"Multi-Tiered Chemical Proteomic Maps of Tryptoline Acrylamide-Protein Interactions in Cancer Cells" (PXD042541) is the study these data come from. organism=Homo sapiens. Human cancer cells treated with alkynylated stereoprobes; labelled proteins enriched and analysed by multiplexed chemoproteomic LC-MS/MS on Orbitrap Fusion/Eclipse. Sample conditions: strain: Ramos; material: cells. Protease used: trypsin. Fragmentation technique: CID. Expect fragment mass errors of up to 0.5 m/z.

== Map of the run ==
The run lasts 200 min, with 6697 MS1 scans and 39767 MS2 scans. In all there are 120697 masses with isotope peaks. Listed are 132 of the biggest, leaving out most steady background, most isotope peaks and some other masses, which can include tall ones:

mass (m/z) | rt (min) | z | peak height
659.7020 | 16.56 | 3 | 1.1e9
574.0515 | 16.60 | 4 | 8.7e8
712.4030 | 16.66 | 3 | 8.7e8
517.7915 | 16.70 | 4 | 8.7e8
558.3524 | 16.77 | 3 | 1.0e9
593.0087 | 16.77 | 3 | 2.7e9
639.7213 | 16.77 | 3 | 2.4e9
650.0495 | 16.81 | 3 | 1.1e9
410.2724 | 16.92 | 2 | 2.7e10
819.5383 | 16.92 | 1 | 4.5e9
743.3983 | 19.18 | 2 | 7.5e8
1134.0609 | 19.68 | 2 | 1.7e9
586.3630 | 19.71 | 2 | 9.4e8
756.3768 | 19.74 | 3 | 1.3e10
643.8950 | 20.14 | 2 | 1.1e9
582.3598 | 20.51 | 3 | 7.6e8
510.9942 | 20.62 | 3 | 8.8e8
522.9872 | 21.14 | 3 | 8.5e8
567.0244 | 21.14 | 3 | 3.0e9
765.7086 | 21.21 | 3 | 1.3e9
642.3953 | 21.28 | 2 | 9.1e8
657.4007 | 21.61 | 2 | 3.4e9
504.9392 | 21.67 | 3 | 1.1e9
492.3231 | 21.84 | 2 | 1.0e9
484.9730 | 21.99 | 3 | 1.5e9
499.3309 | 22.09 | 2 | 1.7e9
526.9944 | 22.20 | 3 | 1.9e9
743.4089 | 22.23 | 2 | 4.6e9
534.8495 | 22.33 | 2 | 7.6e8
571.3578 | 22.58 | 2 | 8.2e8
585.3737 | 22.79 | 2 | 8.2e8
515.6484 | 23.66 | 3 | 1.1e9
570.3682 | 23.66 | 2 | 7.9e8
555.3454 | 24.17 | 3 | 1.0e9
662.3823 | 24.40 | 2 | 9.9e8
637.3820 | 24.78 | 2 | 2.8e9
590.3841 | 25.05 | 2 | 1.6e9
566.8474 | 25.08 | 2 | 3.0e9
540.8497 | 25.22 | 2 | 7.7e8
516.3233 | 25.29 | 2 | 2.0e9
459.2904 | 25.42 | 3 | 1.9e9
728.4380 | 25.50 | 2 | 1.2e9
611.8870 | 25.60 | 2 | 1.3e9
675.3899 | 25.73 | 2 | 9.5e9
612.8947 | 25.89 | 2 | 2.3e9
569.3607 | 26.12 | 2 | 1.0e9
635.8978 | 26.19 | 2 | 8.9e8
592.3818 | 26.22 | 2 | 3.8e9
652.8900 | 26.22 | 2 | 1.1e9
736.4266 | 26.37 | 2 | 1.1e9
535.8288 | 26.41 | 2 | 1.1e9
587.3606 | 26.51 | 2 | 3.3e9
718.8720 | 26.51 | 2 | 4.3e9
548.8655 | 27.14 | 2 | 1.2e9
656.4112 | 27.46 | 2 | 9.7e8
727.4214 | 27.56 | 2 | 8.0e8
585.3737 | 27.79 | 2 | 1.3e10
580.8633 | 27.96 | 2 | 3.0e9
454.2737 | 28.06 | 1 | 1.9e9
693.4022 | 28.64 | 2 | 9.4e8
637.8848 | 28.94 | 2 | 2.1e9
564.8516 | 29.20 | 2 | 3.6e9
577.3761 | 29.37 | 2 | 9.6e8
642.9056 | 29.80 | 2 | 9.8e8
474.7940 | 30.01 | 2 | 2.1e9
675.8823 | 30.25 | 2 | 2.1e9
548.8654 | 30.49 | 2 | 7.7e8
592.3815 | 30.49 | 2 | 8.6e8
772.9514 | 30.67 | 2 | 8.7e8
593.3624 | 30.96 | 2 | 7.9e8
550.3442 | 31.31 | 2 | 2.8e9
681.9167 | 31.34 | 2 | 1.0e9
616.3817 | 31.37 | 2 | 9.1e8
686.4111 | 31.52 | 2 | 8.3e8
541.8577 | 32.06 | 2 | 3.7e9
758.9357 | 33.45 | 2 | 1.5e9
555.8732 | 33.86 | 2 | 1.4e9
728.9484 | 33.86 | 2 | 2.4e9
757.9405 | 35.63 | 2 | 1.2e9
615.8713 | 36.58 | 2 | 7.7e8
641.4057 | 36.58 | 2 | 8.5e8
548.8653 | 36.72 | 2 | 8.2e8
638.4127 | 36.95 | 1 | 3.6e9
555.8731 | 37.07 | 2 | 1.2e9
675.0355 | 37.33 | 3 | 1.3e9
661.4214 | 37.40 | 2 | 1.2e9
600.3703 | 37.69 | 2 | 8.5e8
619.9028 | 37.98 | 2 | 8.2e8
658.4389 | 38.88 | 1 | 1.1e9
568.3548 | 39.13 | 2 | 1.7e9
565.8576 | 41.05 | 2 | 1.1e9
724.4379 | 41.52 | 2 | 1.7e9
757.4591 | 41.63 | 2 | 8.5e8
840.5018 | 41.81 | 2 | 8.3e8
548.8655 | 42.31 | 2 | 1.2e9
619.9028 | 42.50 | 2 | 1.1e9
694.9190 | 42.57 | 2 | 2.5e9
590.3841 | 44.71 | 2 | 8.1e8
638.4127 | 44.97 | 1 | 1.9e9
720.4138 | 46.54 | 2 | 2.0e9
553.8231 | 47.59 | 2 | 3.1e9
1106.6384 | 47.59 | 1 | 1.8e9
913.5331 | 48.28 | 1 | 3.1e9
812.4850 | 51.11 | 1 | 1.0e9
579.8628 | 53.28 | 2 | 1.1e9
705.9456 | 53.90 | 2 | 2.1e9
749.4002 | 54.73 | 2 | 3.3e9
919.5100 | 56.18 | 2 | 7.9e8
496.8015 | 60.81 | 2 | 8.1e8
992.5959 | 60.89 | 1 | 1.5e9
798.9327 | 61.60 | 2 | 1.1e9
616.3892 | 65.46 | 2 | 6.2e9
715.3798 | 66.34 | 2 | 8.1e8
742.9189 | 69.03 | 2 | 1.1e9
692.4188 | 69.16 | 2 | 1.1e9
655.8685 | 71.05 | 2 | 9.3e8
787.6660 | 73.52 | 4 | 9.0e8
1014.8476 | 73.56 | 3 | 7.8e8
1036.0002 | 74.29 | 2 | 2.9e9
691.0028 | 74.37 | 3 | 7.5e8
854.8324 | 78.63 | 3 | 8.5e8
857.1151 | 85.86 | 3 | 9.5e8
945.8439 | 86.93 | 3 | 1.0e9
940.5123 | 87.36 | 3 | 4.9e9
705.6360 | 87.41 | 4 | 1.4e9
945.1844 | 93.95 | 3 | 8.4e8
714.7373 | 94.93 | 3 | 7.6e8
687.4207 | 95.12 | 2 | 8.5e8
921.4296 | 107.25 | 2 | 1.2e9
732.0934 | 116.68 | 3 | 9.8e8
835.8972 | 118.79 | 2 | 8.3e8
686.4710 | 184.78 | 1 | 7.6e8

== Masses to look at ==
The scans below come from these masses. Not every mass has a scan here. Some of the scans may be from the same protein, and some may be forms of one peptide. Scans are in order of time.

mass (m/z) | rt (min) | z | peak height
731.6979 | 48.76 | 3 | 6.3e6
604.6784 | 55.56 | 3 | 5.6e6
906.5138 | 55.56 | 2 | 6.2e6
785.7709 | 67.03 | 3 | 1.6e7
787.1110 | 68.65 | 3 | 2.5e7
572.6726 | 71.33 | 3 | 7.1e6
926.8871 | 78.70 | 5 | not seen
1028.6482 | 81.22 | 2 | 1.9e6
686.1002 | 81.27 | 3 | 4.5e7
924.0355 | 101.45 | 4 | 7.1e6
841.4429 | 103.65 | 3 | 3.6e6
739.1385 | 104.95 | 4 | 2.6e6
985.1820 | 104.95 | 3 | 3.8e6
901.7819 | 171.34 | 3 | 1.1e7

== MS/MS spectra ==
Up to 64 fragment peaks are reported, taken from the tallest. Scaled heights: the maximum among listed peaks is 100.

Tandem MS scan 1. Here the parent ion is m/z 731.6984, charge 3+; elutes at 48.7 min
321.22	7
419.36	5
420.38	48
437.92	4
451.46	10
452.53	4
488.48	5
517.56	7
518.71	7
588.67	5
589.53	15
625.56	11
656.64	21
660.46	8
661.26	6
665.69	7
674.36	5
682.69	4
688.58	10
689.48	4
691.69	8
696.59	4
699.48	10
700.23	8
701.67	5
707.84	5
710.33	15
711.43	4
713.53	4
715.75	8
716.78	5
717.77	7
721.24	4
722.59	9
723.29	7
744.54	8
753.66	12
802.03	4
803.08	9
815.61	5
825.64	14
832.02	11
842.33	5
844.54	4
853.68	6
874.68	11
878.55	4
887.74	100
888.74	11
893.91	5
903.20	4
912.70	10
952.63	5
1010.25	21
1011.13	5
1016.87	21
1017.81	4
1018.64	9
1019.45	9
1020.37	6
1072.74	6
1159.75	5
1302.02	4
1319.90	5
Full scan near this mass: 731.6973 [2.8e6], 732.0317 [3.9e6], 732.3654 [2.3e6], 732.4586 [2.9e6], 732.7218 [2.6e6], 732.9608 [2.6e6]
Assignment: (tmtpro)-DPPLFC(cam)SC(cam)SHVTVVDR (prob. 99%)
Peaks accounted for: y15++ (887.74), b1 (420.38), b15++ (1010.25), y5 (589.53), y7 (825.64), b10++ (753.66), b5 (874.68), y6 (688.58), y8 (912.70), b11++ (803.08), b10-H2O++ (744.54), y11++ (660.46), b2 (517.56), b12++ (853.68), y9 (1072.74), y4 (488.48), y10 (1159.75), b14++ (952.63), b12-H2O++ (844.54), b13++ (903.20), y6 isotope (689.48)

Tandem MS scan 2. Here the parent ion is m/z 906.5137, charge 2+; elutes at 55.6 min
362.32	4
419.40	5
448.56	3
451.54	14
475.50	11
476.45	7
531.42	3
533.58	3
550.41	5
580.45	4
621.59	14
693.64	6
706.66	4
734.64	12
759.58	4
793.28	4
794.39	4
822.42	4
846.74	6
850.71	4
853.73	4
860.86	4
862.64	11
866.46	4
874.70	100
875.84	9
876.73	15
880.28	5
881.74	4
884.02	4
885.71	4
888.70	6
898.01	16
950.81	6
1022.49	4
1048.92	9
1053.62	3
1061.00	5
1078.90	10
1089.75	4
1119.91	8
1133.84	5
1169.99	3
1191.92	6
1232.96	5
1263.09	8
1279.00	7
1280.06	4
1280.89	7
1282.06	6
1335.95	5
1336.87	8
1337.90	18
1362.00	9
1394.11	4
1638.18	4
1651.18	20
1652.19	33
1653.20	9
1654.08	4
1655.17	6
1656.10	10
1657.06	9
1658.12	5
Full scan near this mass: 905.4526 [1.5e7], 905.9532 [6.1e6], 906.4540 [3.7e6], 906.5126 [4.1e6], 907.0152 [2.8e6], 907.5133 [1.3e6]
Assignment: (tmtpro)-NMAIQQELEK(tmtpro) (prob. 99%)
Peaks accounted for: precursor-H2O++ (898.01), b3 (621.59), y1 (451.54), b4 (734.64), b5 (862.64), y6 (1078.90), b9 (1362.00), b7 (1119.91), y8 (1263.09), y7 (1191.92), y5 (950.81), y3 (693.64), b1 (419.40), b8 (1232.96), b2 (550.41), y2 (580.45), a4 (706.66), y9 (1394.11), b2-NH3 (533.58)

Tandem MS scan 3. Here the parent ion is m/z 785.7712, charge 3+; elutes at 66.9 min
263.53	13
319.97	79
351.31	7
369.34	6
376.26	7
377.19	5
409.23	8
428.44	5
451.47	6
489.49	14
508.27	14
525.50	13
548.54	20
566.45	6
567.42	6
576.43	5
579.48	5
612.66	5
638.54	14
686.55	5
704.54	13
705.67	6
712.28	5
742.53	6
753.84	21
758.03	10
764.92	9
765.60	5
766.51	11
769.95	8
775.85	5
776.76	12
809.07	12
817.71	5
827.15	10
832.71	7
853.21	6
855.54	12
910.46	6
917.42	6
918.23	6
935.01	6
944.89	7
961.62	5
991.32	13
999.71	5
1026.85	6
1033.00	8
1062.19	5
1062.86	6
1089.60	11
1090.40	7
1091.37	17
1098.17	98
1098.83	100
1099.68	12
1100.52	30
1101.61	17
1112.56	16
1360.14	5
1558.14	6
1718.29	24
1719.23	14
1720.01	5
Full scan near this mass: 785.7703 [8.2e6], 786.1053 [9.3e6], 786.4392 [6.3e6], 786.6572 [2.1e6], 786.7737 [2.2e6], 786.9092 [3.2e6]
Assignment: (tmtpro)-ALSQLGSAVEVNEDIPPRR (prob. 99%)
Peaks accounted for: y5++ (319.97), a3 or y9++ (548.54), b18++ (1091.37), y5 (638.54), b2 (489.49), b4 (704.54), y4 (525.50), y4++ (263.53), y14++ (769.95), b1 (376.26), b9++ (566.45), b4 isotope (705.67), b4-H2O (686.55), b5 (817.71), b3 (576.43), y3 (428.44), b7 (961.62)

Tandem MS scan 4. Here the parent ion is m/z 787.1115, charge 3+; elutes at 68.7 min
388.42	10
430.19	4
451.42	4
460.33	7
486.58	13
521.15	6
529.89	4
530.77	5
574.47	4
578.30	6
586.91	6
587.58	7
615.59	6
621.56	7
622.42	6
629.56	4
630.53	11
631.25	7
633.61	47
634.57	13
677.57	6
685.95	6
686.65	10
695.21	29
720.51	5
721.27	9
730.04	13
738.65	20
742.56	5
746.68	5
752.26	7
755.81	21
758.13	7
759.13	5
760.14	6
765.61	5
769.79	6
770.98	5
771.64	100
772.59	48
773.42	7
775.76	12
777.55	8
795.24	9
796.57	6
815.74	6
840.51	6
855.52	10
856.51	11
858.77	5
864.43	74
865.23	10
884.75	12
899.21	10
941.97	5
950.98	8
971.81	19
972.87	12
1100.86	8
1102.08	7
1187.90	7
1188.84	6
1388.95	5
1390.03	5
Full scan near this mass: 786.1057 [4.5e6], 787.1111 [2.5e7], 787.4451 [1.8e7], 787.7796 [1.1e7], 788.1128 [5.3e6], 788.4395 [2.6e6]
Assignment: SLK(tmtpro)PGALSNSESIPTIDGLR (prob. 99%)
Peaks accounted for: y7 (771.64), y17++ (864.43), y7 isotope (772.59), b3 (633.61), y13++ or b11++ (695.21), b12++ (738.65), y9 or b7 (971.81), b3 isotope (634.57), b7++ or y9++ (486.58), y8 (884.75), b10++ (630.53), b13++ (795.24), b16++ (950.98), y10 (1100.86), y11 (1187.90), y4 (460.33), y16++ (815.74), y11 isotope (1188.84), b3-H2O (615.59), b6 (858.77), b6++ (430.19)

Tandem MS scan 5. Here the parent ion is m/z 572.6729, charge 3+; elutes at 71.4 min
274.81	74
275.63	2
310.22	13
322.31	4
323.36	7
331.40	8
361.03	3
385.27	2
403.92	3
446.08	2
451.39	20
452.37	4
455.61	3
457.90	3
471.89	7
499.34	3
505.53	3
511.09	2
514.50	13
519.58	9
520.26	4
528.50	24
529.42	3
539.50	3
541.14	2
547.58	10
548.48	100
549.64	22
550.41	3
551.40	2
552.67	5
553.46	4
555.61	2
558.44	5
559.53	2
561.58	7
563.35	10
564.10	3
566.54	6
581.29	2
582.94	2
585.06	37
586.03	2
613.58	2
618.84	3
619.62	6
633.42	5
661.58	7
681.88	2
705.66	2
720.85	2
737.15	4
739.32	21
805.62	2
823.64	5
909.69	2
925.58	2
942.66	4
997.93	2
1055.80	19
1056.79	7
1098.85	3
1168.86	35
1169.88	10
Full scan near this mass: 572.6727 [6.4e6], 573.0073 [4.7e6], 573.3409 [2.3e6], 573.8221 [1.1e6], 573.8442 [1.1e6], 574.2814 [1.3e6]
Assignment: NEFTITHVLIPK(tmtpro) (prob. 95%)
Peaks accounted for: y2 (548.48), y2++ (274.81), b10++ (585.06), b10 (1168.86), b9++ (528.50), y2 isotope (549.64), y1 (451.39), b9 (1055.80), y7-H2O++ (547.58), b10 isotope (1169.88), b9-H2O++ (519.58), y3++ (331.40), b8++ (471.89), b9 isotope (1056.79), y3 (661.58), b11++ (633.42), b8 (942.66), y10++ (737.15), y1 isotope (452.37)

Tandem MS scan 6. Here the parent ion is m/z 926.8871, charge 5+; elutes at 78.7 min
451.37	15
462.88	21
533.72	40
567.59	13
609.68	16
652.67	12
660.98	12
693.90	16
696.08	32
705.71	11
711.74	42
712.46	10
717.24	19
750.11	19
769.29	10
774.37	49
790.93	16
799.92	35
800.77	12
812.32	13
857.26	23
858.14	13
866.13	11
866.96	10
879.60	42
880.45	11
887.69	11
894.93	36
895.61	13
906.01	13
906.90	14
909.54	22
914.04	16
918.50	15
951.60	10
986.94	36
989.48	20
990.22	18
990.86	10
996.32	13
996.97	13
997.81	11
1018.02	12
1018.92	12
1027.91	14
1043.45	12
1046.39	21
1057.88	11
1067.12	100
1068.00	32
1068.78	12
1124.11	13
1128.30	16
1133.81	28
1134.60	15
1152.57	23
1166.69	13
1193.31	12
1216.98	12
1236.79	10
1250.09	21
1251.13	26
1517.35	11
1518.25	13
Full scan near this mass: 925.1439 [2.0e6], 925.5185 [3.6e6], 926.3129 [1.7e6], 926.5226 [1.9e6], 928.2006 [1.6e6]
Assignment: (tmtpro)-SEGTFGIHVAENPSIQLLEGNPGPPADPDGGPRPQADRK(tmtpro) selected as M+1 (prob. 45%) or (tmtpro)-SEGTFGIHVAEN(deam)PSIQLLEGNPGPPADPDGGPRPQADRK(tmtpro) (prob. 20%) or (tmtpro)-SEGTFGIHVAENPSIQLLEGNPGPPADPDGGPRPQ(deam)ADRK(tmtpro) (prob. 20%) or (tmtpro)-SEGTFGIHVAENPSIQLLEGN(deam)PGPPADPDGGPRPQADRK(tmtpro) (prob. 15%)
Peaks accounted for under the best match: b12++ (774.37), b16++ (986.94), y12++ (799.92), y20++ (1152.57), b21++ or y33+++ (1250.09), y16++ (989.48), y1 (451.37), y26+++ or b7 (996.32), b8++ (567.59), y21++ (1216.98), b10++ (652.67), y17++ (1018.02), b14++ (866.13)

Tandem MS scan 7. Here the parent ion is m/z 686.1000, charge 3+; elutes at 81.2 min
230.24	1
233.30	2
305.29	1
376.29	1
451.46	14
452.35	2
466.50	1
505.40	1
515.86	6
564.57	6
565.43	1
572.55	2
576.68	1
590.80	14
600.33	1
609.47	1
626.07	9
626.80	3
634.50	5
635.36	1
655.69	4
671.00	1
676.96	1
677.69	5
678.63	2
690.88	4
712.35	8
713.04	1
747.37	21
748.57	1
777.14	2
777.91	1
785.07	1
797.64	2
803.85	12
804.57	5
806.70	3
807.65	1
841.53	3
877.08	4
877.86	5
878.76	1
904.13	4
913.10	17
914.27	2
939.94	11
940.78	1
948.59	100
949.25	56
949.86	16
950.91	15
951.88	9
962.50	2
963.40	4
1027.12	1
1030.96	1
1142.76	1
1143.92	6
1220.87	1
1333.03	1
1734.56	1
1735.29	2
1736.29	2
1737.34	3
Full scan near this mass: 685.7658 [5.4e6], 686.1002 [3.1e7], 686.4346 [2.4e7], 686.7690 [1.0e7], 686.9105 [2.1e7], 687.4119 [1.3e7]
Assignment: (tmtpro)-AEELK(tmtpro)AELLK(tmtpro) (prob. 99%)
Peaks accounted for: b8++ or b4 (747.37), y1 (451.46), b5++ (590.80), b9++ (803.85), b6++ (626.07), y7++ (712.35), y2 (564.57), y3 (677.69), y5 (877.86), b3 (634.50), b7++ (690.88), y6++ (655.69), y4 (806.70), y3 isotope (678.63), y1 isotope (452.35), y4 isotope (807.65), y5 isotope (878.76), y2 isotope (565.43), b3 isotope (635.36)

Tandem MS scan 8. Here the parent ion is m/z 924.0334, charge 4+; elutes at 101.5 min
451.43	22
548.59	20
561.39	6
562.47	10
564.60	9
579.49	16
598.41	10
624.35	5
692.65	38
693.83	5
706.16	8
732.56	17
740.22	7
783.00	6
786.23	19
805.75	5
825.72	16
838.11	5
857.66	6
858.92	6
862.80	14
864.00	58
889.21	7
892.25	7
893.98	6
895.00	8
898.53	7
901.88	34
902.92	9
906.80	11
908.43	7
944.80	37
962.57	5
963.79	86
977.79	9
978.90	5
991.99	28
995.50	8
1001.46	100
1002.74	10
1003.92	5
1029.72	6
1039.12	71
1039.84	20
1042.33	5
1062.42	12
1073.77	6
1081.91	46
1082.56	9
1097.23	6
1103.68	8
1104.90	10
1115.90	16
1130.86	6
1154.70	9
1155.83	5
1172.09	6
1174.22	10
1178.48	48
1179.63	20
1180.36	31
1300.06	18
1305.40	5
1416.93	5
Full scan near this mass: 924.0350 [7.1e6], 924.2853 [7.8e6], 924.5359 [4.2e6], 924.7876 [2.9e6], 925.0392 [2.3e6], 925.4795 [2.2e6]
Assignment: (tmtpro)-VTEEK(tmtpro)PYDK(tmtpro)ITQEDIEGILQK(tmtpro) (prob. 95%)
Peaks accounted for: b18+++ (1001.46), b17+++ (963.79), b19+++ (1039.12), b14+++ (864.00), b20+++ (1081.91), y3 (692.65), b16+++ (944.80), b15+++ (901.88), y1 (451.43), b8++ (786.23), b13+++ (825.72), y2 (579.49), y5 (862.80), y13++ (1062.42), y2-NH3 (562.47), y7 (1104.90), b5++ (598.41), y17+++ (977.79), y3 isotope (693.83), y4 (805.75)

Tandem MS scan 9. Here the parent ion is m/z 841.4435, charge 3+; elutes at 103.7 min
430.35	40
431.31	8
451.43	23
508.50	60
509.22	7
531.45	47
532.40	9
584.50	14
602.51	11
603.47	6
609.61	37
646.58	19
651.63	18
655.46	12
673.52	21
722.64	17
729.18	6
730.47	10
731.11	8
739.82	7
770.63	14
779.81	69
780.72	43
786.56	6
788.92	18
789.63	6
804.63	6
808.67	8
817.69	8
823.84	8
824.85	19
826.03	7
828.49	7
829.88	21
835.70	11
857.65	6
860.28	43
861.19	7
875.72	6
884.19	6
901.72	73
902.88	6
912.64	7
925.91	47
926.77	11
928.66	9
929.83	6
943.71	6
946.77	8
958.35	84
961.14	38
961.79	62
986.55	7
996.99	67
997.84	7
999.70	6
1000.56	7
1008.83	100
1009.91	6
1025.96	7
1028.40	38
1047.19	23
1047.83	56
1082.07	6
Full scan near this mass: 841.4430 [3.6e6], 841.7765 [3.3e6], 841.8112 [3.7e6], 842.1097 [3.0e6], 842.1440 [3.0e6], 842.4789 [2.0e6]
Assignment: (tmtpro)-TDTSPVLETAGTVAAMAATPSAR (prob. 90%)
Peaks accounted for: b18++ (996.99), y5 (531.45), b16++ (925.91), b15++ (860.28), y4 (430.35), b17++ (961.14), b19++ (1047.19), y7 (673.52), b14++ (824.85), b13++ (788.92), y6-H2O (584.50), y7-H2O (655.46), y6 or y13++ (602.51), precursor-H2O+++ (835.70), b12-H2O++ (730.47), y10-H2O (928.66), y5 isotope (532.40), y4 isotope (431.31), y10 (946.77), y9 (875.72), y8 (804.63), y10-H2O isotope (929.83), y8-H2O (786.56)

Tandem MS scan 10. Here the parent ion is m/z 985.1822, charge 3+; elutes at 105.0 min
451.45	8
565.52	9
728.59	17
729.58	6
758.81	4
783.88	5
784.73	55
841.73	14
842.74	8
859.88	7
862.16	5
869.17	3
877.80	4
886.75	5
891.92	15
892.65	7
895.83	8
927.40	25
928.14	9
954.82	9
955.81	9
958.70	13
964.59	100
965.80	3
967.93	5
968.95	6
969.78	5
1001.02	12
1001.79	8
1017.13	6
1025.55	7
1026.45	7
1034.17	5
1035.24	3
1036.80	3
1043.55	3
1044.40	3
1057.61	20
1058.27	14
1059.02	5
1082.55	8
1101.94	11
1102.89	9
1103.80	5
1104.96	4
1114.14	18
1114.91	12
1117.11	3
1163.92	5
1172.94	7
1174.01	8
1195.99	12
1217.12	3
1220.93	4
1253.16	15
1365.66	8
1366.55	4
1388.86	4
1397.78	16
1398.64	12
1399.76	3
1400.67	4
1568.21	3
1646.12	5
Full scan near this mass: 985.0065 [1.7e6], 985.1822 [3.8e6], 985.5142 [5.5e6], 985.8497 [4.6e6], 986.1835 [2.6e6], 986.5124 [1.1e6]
Assignment: (tmtpro)-M(ox)ASIYSEEGNIEHAFILYNK(tmtpro) (prob. 99%)
Peaks accounted for: b14++ (927.40), y3 (728.59), b13++ (891.92), y4 (841.73), y6 (1101.94), y2 (565.52), y6 isotope (1102.89), y5 (954.82), y4 isotope (842.74), y1 (451.45), y3 isotope (729.58), y17-H2O++ (1163.92), y12++ (862.16), b5 (886.75)

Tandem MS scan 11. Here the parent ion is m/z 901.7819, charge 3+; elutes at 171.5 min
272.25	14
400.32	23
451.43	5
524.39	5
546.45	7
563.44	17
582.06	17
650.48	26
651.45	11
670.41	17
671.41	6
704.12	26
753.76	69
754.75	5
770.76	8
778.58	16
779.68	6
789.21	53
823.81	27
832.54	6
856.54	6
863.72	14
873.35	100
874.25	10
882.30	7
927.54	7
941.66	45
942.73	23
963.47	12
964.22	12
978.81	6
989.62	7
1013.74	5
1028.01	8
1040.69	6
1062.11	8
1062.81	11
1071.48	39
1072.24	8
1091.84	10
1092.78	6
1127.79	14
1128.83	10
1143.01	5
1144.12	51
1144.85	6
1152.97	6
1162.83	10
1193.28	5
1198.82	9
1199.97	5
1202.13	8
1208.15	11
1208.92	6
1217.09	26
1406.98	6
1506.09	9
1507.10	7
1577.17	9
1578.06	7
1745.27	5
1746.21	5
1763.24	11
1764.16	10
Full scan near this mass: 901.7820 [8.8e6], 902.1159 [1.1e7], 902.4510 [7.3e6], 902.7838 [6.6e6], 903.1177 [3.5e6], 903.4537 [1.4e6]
Assignment: (tmtpro)-GC(cam)ELVDLADEVASVYQSYQPR (prob. 99%)
Peaks accounted for: b14-H2O++ (873.35), b11++ (753.76), b12++ (789.21), y7 (941.66), b17++ (1071.48), b13-H2O++ (823.81), b10++ (704.12), y5 (650.48), y3 (400.32), y7 isotope (942.73), y4 (563.44), b8++ (582.06), y6 (778.58), y15++ or b5 (863.72), y2 (272.25), y9 (1127.79), b15++ (963.47), b14 (1763.24), y19++ or b7 (1091.84), y9 isotope (1128.83), b14 isotope (1764.16), b8 (1162.83), y10 (1198.82), b12 (1577.17), b11 (1506.09), b17-H2O++ (1062.11), b14++ (882.30), b11 isotope (1507.10), b12 isotope (1578.06), y8 (1040.69), b8-H2O (1144.85), b18++ (1152.97), y6 isotope (779.68), b13++ (832.54), b6 (978.81), b10 (1406.98), y10 isotope (1199.97)

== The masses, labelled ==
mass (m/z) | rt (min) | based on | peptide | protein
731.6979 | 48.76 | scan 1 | (tmtpro)-DPPLFC(cam)SC(cam)SHVTVVDR | STAMBP
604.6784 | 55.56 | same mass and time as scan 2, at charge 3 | (tmtpro)-NMAIQQELEK(tmtpro) | STAMBP
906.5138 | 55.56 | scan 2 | (tmtpro)-NMAIQQELEK(tmtpro) | STAMBP
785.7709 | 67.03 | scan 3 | (tmtpro)-ALSQLGSAVEVNEDIPPRR | STAMBP
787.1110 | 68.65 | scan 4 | SLK(tmtpro)PGALSNSESIPTIDGLR | STAMBP
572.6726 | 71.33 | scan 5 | NEFTITHVLIPK(tmtpro) | STAMBP
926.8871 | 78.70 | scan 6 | (tmtpro)-SEGTFGIHVAENPSIQLLEGNPGPPADPDGGPRPQADRK(tmtpro) selected as M+1 (uncertain) | MAVS
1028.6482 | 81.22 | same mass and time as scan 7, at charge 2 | (tmtpro)-AEELK(tmtpro)AELLK(tmtpro) | STAMBP
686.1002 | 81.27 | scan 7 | (tmtpro)-AEELK(tmtpro)AELLK(tmtpro) | STAMBP
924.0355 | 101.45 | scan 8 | (tmtpro)-VTEEK(tmtpro)PYDK(tmtpro)ITQEDIEGILQK(tmtpro) | TRUB1
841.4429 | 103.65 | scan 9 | (tmtpro)-TDTSPVLETAGTVAAMAATPSAR | TRUB1
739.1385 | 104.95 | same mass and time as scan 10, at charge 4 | (tmtpro)-M(ox)ASIYSEEGNIEHAFILYNK(tmtpro) | STAMBP
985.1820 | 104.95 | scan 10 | (tmtpro)-M(ox)ASIYSEEGNIEHAFILYNK(tmtpro) | STAMBP
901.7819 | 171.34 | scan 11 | (tmtpro)-GC(cam)ELVDLADEVASVYQSYQPR | MAVS

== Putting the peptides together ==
- Scans 1, 2, 3, 4, 5, 7 and 10: 7 peptides of STAM-binding protein (STAMBP, O95630). These scans cover residues 17-35, 46-65, 103-112, 135-144, 236-255, 292-303 and 401-416 of its 424 residues.
- Scans 6 and 11: 2 peptides of Mitochondrial antiviral-signaling protein (MAVS, Q7Z434). These scans cover residues 78-98 and 462-500 of its 540 residues.
- Scans 8 and 9: 2 peptides of Pseudouridylate synthase TRUB1 (TRUB1, Q8WWH5). These scans cover residues 16-38 and 168-188 of its 349 residues.